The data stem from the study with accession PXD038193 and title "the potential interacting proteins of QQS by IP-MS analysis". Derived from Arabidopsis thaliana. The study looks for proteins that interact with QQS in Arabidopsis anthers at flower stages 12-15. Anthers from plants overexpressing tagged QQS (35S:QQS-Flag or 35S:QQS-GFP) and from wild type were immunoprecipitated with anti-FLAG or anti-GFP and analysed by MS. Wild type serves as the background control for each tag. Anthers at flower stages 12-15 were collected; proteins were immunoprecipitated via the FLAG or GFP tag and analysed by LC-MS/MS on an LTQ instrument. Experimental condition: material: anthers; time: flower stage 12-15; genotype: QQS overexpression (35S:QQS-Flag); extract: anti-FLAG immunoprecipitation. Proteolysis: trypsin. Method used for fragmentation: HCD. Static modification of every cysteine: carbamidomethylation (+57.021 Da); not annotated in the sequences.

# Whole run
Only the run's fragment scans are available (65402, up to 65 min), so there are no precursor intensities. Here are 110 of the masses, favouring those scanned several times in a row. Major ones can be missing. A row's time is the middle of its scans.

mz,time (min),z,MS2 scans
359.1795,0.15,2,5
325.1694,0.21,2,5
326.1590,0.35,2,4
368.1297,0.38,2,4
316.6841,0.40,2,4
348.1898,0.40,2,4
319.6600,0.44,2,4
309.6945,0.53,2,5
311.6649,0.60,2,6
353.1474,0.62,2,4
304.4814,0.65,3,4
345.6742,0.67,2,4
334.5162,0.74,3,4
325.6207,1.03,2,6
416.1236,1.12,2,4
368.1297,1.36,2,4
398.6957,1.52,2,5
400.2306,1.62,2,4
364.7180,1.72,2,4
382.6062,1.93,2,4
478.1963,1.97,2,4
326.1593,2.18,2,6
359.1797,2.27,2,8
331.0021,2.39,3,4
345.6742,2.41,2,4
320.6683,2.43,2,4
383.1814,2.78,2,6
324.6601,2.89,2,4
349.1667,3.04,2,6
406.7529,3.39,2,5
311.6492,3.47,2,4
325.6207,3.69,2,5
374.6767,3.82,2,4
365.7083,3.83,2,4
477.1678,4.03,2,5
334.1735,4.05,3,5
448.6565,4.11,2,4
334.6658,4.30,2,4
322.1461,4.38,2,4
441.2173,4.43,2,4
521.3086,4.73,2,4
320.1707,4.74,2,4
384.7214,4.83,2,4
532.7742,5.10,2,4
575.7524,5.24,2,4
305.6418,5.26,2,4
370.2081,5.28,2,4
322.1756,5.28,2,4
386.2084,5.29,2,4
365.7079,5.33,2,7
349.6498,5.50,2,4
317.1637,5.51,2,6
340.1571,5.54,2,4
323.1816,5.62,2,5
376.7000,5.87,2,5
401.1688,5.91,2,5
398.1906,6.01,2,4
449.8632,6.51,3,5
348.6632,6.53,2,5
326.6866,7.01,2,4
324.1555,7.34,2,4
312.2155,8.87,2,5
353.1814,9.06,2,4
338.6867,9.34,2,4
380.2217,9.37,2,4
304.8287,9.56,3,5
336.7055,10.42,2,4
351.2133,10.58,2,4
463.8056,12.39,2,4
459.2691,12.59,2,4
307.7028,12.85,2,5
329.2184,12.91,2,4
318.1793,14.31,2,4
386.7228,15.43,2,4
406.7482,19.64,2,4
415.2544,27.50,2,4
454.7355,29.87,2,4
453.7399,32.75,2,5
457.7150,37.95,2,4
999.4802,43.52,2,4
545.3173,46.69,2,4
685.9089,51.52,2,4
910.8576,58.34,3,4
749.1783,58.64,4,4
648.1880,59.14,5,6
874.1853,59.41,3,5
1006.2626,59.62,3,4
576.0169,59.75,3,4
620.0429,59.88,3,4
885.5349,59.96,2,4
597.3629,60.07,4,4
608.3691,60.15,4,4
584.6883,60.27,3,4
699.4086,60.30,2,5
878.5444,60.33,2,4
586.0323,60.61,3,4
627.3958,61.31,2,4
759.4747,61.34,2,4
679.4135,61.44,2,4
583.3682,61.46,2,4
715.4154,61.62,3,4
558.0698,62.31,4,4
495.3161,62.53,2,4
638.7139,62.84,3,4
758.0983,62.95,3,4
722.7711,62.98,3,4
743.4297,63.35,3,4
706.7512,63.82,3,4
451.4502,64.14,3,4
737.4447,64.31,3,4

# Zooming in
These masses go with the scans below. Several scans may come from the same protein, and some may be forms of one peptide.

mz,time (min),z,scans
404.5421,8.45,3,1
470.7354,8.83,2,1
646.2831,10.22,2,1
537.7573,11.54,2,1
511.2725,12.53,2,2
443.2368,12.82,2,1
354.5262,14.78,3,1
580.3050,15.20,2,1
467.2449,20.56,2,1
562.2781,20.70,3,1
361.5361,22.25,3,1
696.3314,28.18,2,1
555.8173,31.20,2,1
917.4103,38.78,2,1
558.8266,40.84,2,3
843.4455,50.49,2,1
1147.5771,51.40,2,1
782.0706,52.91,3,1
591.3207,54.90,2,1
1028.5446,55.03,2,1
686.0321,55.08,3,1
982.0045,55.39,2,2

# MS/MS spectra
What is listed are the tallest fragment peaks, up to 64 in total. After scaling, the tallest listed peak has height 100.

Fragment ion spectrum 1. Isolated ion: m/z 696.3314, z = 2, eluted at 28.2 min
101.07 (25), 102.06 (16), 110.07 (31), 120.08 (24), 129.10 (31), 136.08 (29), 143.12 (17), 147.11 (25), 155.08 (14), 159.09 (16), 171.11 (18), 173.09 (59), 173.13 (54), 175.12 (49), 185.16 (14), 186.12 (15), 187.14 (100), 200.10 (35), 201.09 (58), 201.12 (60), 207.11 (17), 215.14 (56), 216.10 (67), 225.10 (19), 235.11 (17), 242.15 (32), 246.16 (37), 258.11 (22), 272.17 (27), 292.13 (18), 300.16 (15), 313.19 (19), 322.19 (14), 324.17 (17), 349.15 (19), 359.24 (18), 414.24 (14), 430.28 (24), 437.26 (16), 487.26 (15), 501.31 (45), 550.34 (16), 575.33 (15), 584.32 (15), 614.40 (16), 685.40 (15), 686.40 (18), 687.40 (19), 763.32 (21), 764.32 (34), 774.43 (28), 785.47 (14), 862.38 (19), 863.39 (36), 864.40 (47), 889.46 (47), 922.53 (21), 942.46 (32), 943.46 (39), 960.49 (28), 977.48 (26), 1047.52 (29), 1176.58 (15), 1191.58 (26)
Match: AEGSSADCIAALAR 99%
Source protein: Conserved oligomeric Golgi complex subunit 7 (COG7, Q9FGN0)
Ion assignments:
  102.06 E immonium
  173.09 a2
  175.12 y1
  201.09 b2
  246.16 y2
  258.11 b3
  359.24 y3
  430.28 y4
  501.31 y5
  614.40 y6
  774.43 y7
  889.46 y8
  943.46 y9-NH3
  960.49 y9
  1047.52 y10
  1191.58 y12

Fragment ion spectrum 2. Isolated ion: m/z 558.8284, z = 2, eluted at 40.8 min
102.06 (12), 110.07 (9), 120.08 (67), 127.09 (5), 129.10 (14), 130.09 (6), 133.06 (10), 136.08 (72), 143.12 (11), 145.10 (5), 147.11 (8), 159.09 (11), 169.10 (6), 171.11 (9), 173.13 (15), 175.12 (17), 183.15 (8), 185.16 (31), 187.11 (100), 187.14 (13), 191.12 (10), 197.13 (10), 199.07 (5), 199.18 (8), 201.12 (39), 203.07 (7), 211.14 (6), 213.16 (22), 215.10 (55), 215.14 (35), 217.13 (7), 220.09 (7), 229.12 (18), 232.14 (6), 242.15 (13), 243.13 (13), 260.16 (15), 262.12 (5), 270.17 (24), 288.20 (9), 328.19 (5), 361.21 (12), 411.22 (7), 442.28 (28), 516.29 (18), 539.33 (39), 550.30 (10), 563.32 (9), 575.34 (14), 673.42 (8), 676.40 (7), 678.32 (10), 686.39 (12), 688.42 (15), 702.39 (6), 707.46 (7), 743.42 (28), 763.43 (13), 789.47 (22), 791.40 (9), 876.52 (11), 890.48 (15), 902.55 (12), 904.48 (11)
Match: VLLLMESGVR 90%
Source protein: hypothetical protein (AT9943_LOCUS21765, A0A7G2FJE9)
Ion assignments:
  102.06 E immonium
  175.12 y1
  185.16 a2
  213.16 b2
  550.30 precursor-NH3^2
  678.32 y6
  791.40 y7
  904.48 y8

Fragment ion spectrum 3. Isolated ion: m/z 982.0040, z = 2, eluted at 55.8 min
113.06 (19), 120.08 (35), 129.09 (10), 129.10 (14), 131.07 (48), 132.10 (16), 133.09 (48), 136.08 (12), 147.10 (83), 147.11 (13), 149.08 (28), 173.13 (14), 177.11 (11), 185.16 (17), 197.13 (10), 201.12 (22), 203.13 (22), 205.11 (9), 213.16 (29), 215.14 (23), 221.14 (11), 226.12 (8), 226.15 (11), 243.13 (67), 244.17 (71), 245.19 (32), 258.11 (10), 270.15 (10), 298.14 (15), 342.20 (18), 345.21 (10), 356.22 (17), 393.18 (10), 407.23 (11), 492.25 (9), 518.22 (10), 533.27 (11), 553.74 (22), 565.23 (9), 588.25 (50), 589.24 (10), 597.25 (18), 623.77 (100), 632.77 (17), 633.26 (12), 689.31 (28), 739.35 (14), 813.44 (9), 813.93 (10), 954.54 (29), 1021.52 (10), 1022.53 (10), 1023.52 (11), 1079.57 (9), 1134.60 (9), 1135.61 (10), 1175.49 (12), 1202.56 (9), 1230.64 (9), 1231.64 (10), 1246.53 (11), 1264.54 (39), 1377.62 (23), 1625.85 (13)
Match: YGVGGVCNGGGGASALVLELL 90%
Source protein: Acetyl-CoA acetyltransferase 2 (ACCT2, Q8S4Y1)
Ion assignments:
  132.10 y1
  136.08 Y immonium
  245.19 y2
  356.22 y3-H2O
  533.27 b6
  1175.49 b14-H2O
  1246.53 b15-H2O
  1264.54 b15
  1377.62 b16

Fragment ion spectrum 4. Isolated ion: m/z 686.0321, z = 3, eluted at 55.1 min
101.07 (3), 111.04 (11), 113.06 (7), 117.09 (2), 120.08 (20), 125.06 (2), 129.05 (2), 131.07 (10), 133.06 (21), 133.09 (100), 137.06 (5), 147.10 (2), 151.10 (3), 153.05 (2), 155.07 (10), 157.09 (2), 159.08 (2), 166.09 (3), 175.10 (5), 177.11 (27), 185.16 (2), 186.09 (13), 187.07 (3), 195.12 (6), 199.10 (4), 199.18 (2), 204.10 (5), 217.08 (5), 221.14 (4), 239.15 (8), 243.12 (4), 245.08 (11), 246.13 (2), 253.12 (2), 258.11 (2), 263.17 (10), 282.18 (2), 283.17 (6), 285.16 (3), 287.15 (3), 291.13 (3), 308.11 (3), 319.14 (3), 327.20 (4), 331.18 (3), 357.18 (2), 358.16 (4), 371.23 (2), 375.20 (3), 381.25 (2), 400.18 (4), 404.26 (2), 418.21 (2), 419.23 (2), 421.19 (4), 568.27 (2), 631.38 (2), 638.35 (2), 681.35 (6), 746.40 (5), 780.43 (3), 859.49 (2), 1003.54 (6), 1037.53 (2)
Match: ANVDPALVQEVVFGNVLSAN 99%
Source protein: Acetyl-CoA acetyltransferase 2 (ACCT2, Q8S4Y1)
Ion assignments:
  101.07 Q immonium
  120.08 F immonium
  133.06 y1
  186.09 b2
  187.07 y2-NH3
  204.10 y2
  282.18 int. PAL
  285.16 b3
  291.13 y3
  319.14 int. FGN
  327.20 int. NVL
  357.18 int. VQE
  371.23 int. VLSA
  381.25 int. PALV
  400.18 b4
  418.21 int. VFGN
  568.27 b6
  638.35 int. PALVQE
  681.35 b7
  780.43 b8
  1037.53 b10

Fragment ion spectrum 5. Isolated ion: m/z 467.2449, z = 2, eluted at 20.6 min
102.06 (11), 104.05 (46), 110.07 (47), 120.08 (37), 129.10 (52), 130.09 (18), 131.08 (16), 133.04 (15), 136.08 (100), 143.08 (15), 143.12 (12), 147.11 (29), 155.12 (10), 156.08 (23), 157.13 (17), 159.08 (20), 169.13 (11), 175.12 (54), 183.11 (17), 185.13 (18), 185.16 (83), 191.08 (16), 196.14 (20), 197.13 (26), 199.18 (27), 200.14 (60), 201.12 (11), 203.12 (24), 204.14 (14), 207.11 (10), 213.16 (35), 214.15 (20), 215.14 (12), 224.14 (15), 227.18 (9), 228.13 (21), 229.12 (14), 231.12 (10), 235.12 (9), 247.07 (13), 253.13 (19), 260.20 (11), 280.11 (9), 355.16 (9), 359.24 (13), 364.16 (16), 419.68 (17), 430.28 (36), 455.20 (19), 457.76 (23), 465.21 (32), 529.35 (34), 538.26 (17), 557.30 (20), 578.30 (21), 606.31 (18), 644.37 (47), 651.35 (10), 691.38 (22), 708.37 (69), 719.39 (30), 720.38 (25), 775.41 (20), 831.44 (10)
Match: ASMDVAAIR 99%
Source protein: Conserved oligomeric Golgi complex subunit 7 (COG7, Q9FGN0)
Ion assignments:
  104.05 M immonium
  131.08 a2
  159.08 b2
  175.12 y1
  359.24 y3
  430.28 y4
  529.35 y5
  644.37 y6
  775.41 y7

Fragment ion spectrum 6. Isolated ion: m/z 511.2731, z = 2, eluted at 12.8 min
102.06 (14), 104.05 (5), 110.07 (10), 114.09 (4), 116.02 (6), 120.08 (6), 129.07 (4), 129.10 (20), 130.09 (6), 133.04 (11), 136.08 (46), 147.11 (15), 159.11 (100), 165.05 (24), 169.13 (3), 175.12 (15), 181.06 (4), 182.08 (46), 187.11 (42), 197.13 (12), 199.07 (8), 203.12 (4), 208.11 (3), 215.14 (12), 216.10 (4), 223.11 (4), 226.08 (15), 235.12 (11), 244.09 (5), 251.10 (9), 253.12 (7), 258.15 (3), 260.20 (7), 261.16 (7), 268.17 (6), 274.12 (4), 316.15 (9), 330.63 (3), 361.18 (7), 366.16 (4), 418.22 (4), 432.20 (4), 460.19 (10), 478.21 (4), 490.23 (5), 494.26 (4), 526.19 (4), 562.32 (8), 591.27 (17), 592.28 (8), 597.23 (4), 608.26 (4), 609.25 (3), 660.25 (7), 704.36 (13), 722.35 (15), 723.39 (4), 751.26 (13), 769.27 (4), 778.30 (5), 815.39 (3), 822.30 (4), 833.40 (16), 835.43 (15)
Match: SVICTTVNK 99%
Source protein: Acetyl-CoA acetyltransferase 2 (ACCT2, Q8S4Y1)
Ion assignments:
  129.10 y1-H2O
  130.09 y1-NH3
  133.04 C(cam) immonium
  147.11 y1
  159.11 a2
  187.11 b2
  261.16 y2
  418.22 y7^2
  562.32 y5
  722.35 y6
  835.43 y7

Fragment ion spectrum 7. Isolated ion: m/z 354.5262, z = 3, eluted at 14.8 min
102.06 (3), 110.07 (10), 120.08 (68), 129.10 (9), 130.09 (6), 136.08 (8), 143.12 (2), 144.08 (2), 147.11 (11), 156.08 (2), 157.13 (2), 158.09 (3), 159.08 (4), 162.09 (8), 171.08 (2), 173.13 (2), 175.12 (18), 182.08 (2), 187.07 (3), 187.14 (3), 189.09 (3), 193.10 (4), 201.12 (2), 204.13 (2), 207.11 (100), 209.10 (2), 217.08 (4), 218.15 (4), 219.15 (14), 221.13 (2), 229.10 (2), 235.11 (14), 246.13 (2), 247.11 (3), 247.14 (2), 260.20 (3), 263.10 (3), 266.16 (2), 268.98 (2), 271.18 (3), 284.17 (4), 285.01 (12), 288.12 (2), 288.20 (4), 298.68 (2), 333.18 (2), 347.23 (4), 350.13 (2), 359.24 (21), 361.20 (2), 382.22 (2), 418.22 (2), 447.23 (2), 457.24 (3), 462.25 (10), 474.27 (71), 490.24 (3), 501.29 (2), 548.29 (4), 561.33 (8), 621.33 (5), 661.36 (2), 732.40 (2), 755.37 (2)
Match: LTDALTYHK 90%
Source protein: Conserved oligomeric Golgi complex subunit 7 (COG7, Q9FGN0)
Ion assignments:
  110.07 H immonium
  129.10 y1-H2O
  130.09 y1-NH3
  136.08 Y immonium
  147.11 y1
  187.14 a2
  266.16 y2-H2O
  284.17 y2
  447.23 y3
  548.29 y4
  661.36 y5
  732.40 y6

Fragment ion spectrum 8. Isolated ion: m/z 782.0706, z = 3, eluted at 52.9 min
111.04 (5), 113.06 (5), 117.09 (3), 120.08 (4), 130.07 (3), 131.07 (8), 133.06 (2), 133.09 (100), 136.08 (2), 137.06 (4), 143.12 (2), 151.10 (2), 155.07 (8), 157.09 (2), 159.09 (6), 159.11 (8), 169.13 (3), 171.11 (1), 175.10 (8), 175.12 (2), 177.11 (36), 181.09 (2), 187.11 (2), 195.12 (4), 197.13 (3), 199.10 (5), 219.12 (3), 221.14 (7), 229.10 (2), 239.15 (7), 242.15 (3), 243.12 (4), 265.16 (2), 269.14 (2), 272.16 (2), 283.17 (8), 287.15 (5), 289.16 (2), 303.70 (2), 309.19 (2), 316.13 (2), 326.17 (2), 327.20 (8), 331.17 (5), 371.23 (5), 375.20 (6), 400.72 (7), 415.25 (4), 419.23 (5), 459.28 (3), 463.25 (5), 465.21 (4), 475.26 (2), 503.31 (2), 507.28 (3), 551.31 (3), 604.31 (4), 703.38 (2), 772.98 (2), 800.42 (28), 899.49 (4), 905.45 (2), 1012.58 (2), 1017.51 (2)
Match: GIAAQEAGAFTWEIVPVEVSGGR 99%
Source protein: Acetyl-CoA acetyltransferase 2 (ACCT2, Q8S4Y1)
Ion assignments:
  120.08 F immonium
  143.12 a2
  159.09 W immonium
  171.11 b2
  175.12 y1
  242.15 b3
  289.16 y3
  400.72 y8^2
  475.26 y5
  604.31 y6
  703.38 y7
  800.42 y8
  899.49 y9
  1012.58 y10
  1017.51 b11

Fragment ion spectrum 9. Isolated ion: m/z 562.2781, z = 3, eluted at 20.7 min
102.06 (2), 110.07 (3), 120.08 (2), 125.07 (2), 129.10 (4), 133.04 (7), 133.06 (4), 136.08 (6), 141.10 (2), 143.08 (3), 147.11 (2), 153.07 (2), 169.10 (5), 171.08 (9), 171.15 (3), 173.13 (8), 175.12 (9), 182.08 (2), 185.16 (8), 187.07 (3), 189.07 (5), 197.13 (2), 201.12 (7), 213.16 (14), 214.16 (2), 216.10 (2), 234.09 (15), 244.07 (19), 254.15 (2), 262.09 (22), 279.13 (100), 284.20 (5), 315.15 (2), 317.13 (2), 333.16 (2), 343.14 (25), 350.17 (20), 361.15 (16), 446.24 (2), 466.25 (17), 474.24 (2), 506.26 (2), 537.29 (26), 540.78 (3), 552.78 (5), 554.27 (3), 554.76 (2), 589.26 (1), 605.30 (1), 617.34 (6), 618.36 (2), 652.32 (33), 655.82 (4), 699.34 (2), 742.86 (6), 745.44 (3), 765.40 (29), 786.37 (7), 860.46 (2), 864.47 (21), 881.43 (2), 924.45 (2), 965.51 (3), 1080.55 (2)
Match: LSSSTEGYDKPTLMR 90%
Source protein: aspartate-semialdehyde dehydrogenase (AT9943_LOCUS1275, A0A7G2DQT5)
Ion assignments:
  102.06 E immonium
  136.08 Y immonium
  173.13 a2
  175.12 y1
  201.12 b2
  540.78 y9^2
  605.30 y10^2
  617.34 y5
  655.82 y11^2
  699.34 y12^2
  742.86 y13^2
  745.44 y6
  786.37 y14^2
  860.46 y7
  1080.55 y9

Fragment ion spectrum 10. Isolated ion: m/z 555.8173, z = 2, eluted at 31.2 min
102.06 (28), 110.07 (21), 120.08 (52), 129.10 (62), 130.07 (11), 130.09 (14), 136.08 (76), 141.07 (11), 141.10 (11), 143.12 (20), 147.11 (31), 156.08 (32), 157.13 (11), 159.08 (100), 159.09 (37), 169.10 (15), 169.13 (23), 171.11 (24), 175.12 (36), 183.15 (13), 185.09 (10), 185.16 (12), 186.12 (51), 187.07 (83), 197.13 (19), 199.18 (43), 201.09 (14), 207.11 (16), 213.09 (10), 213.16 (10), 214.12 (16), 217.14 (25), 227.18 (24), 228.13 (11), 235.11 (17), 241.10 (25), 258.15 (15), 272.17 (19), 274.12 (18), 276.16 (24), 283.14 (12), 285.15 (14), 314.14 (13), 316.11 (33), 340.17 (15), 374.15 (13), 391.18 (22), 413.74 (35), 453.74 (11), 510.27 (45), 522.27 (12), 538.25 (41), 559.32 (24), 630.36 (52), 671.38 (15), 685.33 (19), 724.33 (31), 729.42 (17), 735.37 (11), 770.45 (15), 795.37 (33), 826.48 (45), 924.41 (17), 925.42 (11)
Match: LGNPVAGVIDR 99%
Source protein: hypothetical protein (AT9943_LOCUS21765, A0A7G2FJE9)
Ion assignments:
  143.12 a2
  171.11 b2
  175.12 y1
  285.15 b3
  413.74 y8^2
  559.32 y5
  630.36 y6
  729.42 y7
  826.48 y8

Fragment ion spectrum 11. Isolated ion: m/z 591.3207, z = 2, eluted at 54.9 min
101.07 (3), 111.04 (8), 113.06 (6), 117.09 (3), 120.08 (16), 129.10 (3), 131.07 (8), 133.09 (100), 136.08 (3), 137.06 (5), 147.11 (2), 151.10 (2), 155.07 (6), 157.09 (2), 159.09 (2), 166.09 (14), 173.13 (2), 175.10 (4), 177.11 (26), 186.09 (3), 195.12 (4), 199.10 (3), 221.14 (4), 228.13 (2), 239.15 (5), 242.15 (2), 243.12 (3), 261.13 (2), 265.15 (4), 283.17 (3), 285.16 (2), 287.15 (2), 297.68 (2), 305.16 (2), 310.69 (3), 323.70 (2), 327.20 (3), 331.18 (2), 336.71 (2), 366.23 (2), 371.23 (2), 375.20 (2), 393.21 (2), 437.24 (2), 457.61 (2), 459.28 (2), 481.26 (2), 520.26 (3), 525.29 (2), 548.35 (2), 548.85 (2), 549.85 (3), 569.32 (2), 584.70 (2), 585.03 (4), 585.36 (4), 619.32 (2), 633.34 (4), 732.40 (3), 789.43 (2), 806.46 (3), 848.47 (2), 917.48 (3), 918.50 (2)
Match: LPFFQVGQVF 75%
Source protein: Probable plastid-lipid-associated protein 10, chloroplastic (PAP10, Q8W4F1), if the peptide is right
Ion assignments:
  101.07 Q immonium
  120.08 F immonium
  166.09 y1
  265.15 y2
  375.20 y3-H2O
  393.21 y3
  633.34 b5
  732.40 b6
  789.43 b7
  917.48 b8

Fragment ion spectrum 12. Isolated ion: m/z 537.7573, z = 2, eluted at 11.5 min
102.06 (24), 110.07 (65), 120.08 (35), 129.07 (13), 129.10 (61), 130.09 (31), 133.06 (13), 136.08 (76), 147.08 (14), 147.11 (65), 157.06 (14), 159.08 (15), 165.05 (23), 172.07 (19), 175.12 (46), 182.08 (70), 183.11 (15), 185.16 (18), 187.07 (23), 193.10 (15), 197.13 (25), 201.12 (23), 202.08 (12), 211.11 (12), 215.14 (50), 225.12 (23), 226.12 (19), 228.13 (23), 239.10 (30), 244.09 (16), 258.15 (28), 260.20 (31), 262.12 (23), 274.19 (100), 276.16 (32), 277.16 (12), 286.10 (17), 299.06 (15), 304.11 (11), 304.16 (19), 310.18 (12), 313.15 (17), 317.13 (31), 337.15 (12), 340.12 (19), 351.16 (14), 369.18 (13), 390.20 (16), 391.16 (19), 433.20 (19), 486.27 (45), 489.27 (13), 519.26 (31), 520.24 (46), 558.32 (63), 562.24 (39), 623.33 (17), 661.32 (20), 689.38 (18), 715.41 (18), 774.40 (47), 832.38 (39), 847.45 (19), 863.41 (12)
Match: ELGNVEEER 99%
Source protein: Protein STABILIZED1 (STA1, Q9ZT71)
Ion assignments:
  102.06 a1
  175.12 y1
  215.14 a2
  225.12 b2-H2O
  304.16 y2
  433.20 y3
  562.24 y4
  661.32 y5
  832.38 y7

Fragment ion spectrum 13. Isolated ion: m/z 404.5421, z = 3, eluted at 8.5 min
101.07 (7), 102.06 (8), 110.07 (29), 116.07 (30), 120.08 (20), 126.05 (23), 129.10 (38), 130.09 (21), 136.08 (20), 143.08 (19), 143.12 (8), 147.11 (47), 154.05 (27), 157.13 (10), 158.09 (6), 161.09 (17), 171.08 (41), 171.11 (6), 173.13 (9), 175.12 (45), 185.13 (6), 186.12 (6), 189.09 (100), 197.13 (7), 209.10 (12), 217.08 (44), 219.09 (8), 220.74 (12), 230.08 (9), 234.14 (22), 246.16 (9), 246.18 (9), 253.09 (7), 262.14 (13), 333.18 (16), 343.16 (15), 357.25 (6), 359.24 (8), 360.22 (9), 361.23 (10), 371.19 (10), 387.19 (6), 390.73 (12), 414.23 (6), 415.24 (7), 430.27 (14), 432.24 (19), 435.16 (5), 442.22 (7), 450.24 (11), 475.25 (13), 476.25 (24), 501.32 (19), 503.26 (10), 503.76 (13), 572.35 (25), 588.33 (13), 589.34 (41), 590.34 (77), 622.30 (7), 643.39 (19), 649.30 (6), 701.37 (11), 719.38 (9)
Match: STQDHAAAAIAR 99%
Source protein: Adenosylhomocysteinase 1 (SAHH1, O23255) (or a close relative)
Ion assignments:
  101.07 Q immonium
  110.07 H immonium
  158.09 y1-NH3
  161.09 a2
  171.08 b2-H2O
  175.12 y1
  189.09 b2
  246.16 y2
  359.24 y3
  390.73 y8^2
  430.27 y4
  501.32 y5
  503.26 y10-H2O^2
  503.76 y10-NH3^2
  572.35 y6
  643.39 y7

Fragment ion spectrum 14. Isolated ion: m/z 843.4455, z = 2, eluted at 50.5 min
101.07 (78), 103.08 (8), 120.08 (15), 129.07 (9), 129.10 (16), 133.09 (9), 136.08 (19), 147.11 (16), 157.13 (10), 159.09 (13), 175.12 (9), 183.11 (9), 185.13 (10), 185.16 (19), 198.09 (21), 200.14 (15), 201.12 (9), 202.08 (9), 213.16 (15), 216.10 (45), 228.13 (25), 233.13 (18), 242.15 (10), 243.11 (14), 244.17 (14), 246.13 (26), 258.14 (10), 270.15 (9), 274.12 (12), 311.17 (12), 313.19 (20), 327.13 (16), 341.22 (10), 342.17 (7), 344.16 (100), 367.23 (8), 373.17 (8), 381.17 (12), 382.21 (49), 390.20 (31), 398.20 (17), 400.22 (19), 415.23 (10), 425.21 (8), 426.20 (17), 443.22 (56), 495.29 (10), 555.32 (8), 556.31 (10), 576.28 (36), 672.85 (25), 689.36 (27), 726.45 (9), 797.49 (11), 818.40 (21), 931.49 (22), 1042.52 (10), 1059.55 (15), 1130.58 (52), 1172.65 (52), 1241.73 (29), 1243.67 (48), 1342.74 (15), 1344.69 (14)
Match: TNQVIAQLELWNEK 99%
Source protein: Adenosylhomocysteinase 1 (SAHH1, O23255) (or a close relative)
Ion assignments:
  101.07 Q immonium
  129.10 y1-H2O
  147.11 y1
  157.13 int. IA-CO
  159.09 W immonium
  185.13 int. IA
  185.16 int. VI-CO
  198.09 b2-H2O
  200.14 int. QV-CO
  213.16 int. VI
  216.10 b2
  228.13 int. QV
  242.15 int. QL
  243.11 int. NQ
  258.14 y2-H2O
  313.19 int. IAQ
  327.13 b3-NH3
  341.22 int. QVI
  342.17 int. NQV
  344.16 b3
  373.17 y3-NH3
  390.20 y3
  425.21 b4-H2O
  426.20 b4-NH3
  443.22 b4
  556.31 b5
  576.28 y4
  689.36 y5
  818.40 y6
  931.49 y7
  1042.52 y8-NH3
  1059.55 y8
  1130.58 y9
  1243.67 y10
  1342.74 y11

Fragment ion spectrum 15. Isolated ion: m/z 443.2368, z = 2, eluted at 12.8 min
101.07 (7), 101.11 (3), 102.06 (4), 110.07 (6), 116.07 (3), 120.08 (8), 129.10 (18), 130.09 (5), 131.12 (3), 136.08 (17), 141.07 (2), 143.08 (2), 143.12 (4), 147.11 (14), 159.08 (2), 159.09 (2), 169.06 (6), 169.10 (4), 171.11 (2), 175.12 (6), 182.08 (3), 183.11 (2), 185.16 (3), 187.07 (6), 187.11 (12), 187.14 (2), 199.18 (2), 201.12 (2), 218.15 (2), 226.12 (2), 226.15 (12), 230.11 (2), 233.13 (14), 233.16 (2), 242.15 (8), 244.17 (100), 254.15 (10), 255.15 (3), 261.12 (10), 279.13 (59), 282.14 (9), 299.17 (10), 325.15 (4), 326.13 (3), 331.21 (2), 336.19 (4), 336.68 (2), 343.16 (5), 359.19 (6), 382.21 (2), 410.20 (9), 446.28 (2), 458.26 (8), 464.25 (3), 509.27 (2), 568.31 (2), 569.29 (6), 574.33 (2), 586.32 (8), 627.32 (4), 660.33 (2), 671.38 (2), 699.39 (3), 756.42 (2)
Match: EGLQVDPK 99%
Source protein: Adenosylhomocysteinase 1 (SAHH1, O23255)
Ion assignments:
  101.07 Q immonium
  101.11 K immonium
  102.06 a1
  129.10 y1-H2O
  130.09 y1-NH3
  143.12 int. GL-CO
  147.11 y1
  159.08 a2
  169.06 b2-H2O
  171.11 int. GL
  187.07 b2
  226.15 y2-H2O
  242.15 int. LQ
  244.17 y2
  282.14 b3-H2O
  299.17 int. GLQ
  343.16 int. QVD
  359.19 y3
  410.20 b4-H2O
  458.26 y4
  509.27 b5-H2O
  568.31 y5-H2O
  569.29 y5-NH3
  586.32 y5
  756.42 y7

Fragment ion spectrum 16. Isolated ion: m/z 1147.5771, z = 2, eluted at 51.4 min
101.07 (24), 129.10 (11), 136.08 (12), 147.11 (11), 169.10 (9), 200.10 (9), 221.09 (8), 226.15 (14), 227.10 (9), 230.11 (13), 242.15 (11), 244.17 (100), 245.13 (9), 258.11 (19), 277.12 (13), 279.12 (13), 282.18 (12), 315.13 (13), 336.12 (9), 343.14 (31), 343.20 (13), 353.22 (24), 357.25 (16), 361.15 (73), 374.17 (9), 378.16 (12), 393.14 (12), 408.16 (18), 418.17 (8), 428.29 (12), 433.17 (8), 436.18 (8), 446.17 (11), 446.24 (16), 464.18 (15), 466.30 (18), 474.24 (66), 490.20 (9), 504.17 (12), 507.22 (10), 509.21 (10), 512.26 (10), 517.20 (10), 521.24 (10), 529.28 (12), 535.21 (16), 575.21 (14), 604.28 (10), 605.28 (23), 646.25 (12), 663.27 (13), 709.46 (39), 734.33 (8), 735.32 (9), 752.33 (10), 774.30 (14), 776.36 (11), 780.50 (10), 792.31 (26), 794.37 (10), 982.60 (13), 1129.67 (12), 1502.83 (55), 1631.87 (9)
Match: GYGDAAQEPEFFTTAPALAIPK 99%
Source protein: Acetyl-CoA acetyltransferase 2 (ACCT2, Q8S4Y1)
Ion assignments:
  101.07 Q immonium
  129.10 y1-H2O
  136.08 Y immonium
  147.11 y1
  221.09 b2
  226.15 y2-H2O
  244.17 y2
  258.11 int. DAA
  282.18 int. PAL
  315.13 int. GDAA
  336.12 int. YGD
  353.22 int. APAL
  357.25 y3
  374.17 int. PEF
  393.14 b4
  428.29 y4
  436.18 a5
  446.17 b5-H2O
  464.18 b5
  466.30 int. PALAI
  507.22 a6
  517.20 b6-H2O
  535.21 b6
  646.25 b7-NH3
  663.27 b7
  709.46 y7
  774.30 b8-H2O
  780.50 y8
  792.31 b8
  1502.83 y14
  1631.87 y15

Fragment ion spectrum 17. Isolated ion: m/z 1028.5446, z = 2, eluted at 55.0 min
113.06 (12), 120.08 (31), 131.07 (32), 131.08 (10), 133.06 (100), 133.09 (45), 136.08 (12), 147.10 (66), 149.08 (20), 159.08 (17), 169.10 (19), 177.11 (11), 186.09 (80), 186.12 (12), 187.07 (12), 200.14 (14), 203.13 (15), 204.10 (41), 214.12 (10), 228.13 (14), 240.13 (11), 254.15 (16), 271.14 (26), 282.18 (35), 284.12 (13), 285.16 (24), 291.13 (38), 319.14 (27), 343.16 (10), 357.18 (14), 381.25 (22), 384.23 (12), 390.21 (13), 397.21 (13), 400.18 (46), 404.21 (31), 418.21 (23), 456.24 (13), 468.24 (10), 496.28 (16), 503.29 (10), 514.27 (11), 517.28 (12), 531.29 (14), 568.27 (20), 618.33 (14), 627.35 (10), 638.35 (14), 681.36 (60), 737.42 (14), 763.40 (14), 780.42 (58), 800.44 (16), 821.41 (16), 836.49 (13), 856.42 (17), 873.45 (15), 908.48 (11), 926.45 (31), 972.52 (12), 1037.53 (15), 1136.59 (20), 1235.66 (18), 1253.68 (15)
The same neutral mass as scan 4, at another charge and at about the same time. Recurring here: scan 4's b4, b6, b7, b8, b10, y1, y2 and y3.
Match: ANVDPALVQEVVFGNVLSAN 99%
Source protein: Acetyl-CoA acetyltransferase 2 (ACCT2, Q8S4Y1)
Ion assignments:
  120.08 F immonium
  131.08 int. SA-CO
  133.06 y1
  159.08 int. SA
  169.10 int. PA
  186.09 b2
  186.12 int. NV-CO
  187.07 y2-NH3
  200.14 int. VQ-CO
  204.10 y2
  214.12 int. NV
  228.13 int. VQ
  271.14 int. GNV
  282.18 int. PAL
  284.12 int. DPA
  285.16 b3
  291.13 y3
  319.14 int. FGN
  357.18 int. VQE
  384.23 int. GNVL
  397.21 int. DPAL
  400.18 b4
  404.21 y4
  418.21 int. VFGN
  456.24 int. VQEV
  568.27 b6
  638.35 int. PALVQE
  681.36 b7
  763.40 b8-NH3
  780.42 b8
  821.41 y8
  908.48 b9
  1037.53 b10
  1136.59 b11
  1235.66 b12

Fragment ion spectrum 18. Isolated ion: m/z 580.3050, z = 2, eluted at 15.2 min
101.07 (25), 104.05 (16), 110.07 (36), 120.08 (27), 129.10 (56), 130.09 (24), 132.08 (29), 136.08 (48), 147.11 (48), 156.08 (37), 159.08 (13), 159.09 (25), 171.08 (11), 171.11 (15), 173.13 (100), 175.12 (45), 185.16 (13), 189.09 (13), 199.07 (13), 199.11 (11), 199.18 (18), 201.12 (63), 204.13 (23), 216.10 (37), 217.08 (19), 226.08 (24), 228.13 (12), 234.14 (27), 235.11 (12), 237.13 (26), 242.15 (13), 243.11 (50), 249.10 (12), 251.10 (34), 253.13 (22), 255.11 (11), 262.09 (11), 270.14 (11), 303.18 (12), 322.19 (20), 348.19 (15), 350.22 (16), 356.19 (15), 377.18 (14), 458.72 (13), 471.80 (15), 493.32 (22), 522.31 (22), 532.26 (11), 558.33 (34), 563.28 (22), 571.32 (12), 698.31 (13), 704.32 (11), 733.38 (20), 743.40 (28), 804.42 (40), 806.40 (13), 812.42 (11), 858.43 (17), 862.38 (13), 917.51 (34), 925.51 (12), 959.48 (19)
Match: SLTDGGAPISGGK 90%
Source protein: Cysteine--tRNA ligase, chloroplastic/mitochondrial (SYCO, F4IPY2)
Ion assignments:
  129.10 y1-H2O
  130.09 y1-NH3
  147.11 y1
  173.13 a2
  201.12 b2
  204.13 y2
  348.19 y4
  558.33 y6
  743.40 y9
  858.43 y10
  959.48 y11

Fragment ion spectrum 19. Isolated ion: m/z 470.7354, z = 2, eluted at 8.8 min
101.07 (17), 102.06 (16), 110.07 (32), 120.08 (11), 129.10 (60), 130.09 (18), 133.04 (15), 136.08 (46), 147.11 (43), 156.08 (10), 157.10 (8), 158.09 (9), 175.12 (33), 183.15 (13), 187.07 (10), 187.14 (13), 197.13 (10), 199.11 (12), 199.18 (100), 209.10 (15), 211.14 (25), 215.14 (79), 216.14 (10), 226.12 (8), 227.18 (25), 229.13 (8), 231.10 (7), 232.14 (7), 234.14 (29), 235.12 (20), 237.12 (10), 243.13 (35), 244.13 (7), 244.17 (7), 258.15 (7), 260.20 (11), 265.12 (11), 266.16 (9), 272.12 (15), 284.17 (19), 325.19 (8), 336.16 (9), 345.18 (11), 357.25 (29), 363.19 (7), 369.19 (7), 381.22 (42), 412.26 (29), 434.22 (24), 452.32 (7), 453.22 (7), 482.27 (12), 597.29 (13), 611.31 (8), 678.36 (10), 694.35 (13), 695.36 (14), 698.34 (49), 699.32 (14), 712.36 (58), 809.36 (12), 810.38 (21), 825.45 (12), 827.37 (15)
Match: LETYAESK 99%
Source protein: Protein STABILIZED1 (STA1, Q9ZT71)
Ion assignments:
  102.06 E immonium
  129.10 y1-H2O
  130.09 y1-NH3
  136.08 Y immonium
  147.11 y1
  209.10 y4-NH3^2
  215.14 a2
  234.14 y2
  243.13 b2
  336.16 int. TYA
  345.18 y3-H2O
  363.19 y3
  434.22 y4
  597.29 y5
  698.34 y6
  809.36 y7-H2O
  827.37 y7
Likely interfering peptide: LLTETPHK [z=2] - b2 227.18, y2 284.17, y3 381.22, y4 482.27, y5 611.31, y6 712.36, y7 825.45

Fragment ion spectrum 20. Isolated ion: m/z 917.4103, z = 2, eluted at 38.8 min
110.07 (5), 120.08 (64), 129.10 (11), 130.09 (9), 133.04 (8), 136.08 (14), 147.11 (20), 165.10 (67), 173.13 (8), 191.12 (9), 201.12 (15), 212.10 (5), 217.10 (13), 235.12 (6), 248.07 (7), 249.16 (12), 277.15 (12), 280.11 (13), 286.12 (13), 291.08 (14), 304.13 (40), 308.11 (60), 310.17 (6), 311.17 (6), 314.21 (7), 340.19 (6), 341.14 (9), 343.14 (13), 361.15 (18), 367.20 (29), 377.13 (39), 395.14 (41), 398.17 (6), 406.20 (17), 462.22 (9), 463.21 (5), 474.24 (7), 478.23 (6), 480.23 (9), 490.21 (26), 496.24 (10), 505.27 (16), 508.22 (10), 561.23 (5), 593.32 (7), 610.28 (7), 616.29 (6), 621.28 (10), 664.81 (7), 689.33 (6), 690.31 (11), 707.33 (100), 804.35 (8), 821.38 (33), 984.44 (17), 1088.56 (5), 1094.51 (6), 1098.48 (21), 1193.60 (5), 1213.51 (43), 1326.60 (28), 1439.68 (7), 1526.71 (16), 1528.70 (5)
Match: FCSLLDNYNPNEGYK 99%
Source protein: Putative serine protease-like protein (Q8RWB6)
Ion assignments:
  120.08 F immonium
  129.10 y1-H2O
  130.09 y1-NH3
  133.04 C(cam) immonium
  136.08 Y immonium
  147.11 y1
  173.13 int. SL-CO
  201.12 int. SL
  212.10 int. NP
  248.07 int. CS
  280.11 a2
  308.11 b2
  310.17 y2
  314.21 int. SLL
  341.14 int. PNE
  343.14 int. CSL-H2O
  361.15 int. CSL
  367.20 y3
  377.13 b3-H2O
  395.14 b3
  398.17 int. PNEG
  474.24 int. CSLL
  478.23 y4-H2O
  480.23 a4
  490.21 b4-H2O
  496.24 y4
  508.22 b4
  561.23 int. PNEGY
  610.28 y5
  689.33 y6-H2O
  690.31 y6-NH3
  707.33 y6
  804.35 y7-NH3
  821.38 y7
  984.44 y8
  1098.48 y9
  1213.51 y10
  1326.60 y11
  1439.68 y12
  1526.71 y13

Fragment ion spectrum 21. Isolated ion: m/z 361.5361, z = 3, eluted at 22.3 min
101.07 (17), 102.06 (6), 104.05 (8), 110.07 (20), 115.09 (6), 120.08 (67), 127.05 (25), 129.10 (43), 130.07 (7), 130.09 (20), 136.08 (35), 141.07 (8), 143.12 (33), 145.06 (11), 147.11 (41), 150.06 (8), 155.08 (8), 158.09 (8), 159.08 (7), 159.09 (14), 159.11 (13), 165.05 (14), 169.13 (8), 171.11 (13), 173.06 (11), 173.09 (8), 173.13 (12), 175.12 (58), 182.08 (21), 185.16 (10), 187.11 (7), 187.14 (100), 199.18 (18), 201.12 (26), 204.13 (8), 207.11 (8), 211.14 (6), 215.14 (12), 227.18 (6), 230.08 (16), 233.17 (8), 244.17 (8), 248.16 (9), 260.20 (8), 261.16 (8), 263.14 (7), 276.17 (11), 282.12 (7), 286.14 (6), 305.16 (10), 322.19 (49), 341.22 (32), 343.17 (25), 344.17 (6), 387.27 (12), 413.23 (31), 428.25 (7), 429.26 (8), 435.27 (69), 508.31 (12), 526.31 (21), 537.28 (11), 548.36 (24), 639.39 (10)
Match: TINDLIHTR 99%
Source protein: Cysteine--tRNA ligase, chloroplastic/mitochondrial (SYCO, F4IPY2)
Ion assignments:
  110.07 H immonium
  158.09 y1-NH3
  175.12 y1
  187.14 a2
  207.11 y3^2
  215.14 b2
  276.17 y2
  413.23 y3
  526.31 y4
  639.39 y5

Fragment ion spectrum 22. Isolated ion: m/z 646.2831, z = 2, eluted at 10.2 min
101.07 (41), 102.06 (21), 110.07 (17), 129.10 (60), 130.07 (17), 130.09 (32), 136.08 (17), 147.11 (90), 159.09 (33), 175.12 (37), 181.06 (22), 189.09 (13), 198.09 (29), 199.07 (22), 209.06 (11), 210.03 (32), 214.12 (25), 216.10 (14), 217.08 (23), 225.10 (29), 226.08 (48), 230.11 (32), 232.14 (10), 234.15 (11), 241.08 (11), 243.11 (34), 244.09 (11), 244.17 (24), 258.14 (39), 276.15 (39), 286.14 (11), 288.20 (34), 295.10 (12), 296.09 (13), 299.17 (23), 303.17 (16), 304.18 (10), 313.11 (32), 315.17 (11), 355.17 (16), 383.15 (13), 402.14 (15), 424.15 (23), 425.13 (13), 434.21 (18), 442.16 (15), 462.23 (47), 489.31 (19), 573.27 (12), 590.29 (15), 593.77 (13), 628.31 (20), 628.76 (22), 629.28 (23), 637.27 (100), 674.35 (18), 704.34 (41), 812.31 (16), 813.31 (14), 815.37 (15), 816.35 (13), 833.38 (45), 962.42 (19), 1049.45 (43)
Match: QNSEENQWEK 99%
Source protein: Putative serine protease-like protein (Q8RWB6)
Ion assignments:
  101.07 a1
  102.06 E immonium
  129.10 y1-H2O
  130.09 y1-NH3
  147.11 y1
  159.09 W immonium
  189.09 int. SE-CO
  199.07 int. SE-H2O
  216.10 int. EN-CO
  217.08 int. SE
  225.10 b2-H2O
  226.08 b2-NH3
  243.11 b2
  244.09 int. EN
  258.14 y2-H2O
  276.15 y2
  313.11 b3-NH3
  442.16 b4-NH3
  462.23 y3
  573.27 y4-NH3
  590.29 y4
  637.27 precursor-H2O^2
  704.34 y5
  812.31 b7-H2O
  813.31 b7-NH3
  815.37 y6-H2O
  816.35 y6-NH3
  833.38 y6
  962.42 y7
  1049.45 y8

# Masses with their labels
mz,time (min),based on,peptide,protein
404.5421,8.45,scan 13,STQDHAAAAIAR,SAHH1 (or a close relative)
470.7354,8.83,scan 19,LETYAESK,STA1
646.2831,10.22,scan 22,QNSEENQWEK,Putative serine protease-like protein (Q8RWB6)
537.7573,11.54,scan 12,ELGNVEEER,STA1
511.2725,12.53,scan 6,SVICTTVNK,ACCT2
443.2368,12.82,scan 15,EGLQVDPK,SAHH1
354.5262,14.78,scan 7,LTDALTYHK,COG7
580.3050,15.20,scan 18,SLTDGGAPISGGK,SYCO
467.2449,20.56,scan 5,ASMDVAAIR,COG7
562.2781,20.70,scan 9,LSSSTEGYDKPTLMR,aspartate-semialdehyde dehydrogenase (A0A7G2DQT5)
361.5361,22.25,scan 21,TINDLIHTR,SYCO
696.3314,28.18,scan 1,AEGSSADCIAALAR,COG7
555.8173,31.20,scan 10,LGNPVAGVIDR,hypothetical protein (A0A7G2FJE9)
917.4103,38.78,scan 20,FCSLLDNYNPNEGYK,Putative serine protease-like protein (Q8RWB6)
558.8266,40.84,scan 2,VLLLMESGVR,hypothetical protein (A0A7G2FJE9)
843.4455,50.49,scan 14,TNQVIAQLELWNEK,SAHH1 (or a close relative)
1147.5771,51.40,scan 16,GYGDAAQEPEFFTTAPALAIPK,ACCT2
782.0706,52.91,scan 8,GIAAQEAGAFTWEIVPVEVSGGR,ACCT2
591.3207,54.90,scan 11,LPFFQVGQVF (uncertain),"PAP10, if the peptide is right"
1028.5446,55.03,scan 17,ANVDPALVQEVVFGNVLSAN,ACCT2
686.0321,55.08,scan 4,ANVDPALVQEVVFGNVLSAN,ACCT2
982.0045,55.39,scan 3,YGVGGVCNGGGGASALVLELL,ACCT2

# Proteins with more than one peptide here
- Scans 1, 5 and 7: 3 peptides of Conserved oligomeric Golgi complex subunit 7 (COG7, Q9FGN0). These scans cover residues 96-109, 191-199 and 607-615 of its 836 residues.
- Scans 2 and 10: 2 peptides of hypothetical protein (AT9943_LOCUS21765, A0A7G2FJE9). These scans cover residues 56-65 and 417-427 of its 1366 residues.
- Scans 3, 4, 6, 8, 16 and 17: 5 peptides of Acetyl-CoA acetyltransferase 2 (ACCT2, Q8S4Y1). These scans cover residues 50-69, 87-95, 195-217, 288-309 and 383-403 of its 403 residues.
- Scans 12 and 19: 2 peptides of Protein STABILIZED1 (STA1, Q9ZT71). These scans cover residues 521-528 and 772-780 of its 1029 residues.
- Scans 13, 14 and 15: 3 peptides of Adenosylhomocysteinase 1 (SAHH1, O23255). These scans cover residues 90-101, 183-190 and 414-427 of its 485 residues. 2 of the peptides could also come from a close relative.
- Scans 18 and 21: 2 peptides of Cysteine--tRNA ligase, chloroplastic/mitochondrial (SYCO, F4IPY2). These scans cover residues 51-63 and 442-450 of its 563 residues.
- Scans 20 and 22: 2 peptides of Putative serine protease-like protein (Q8RWB6). These scans cover residues 63-72 and 226-240 of its 434 residues.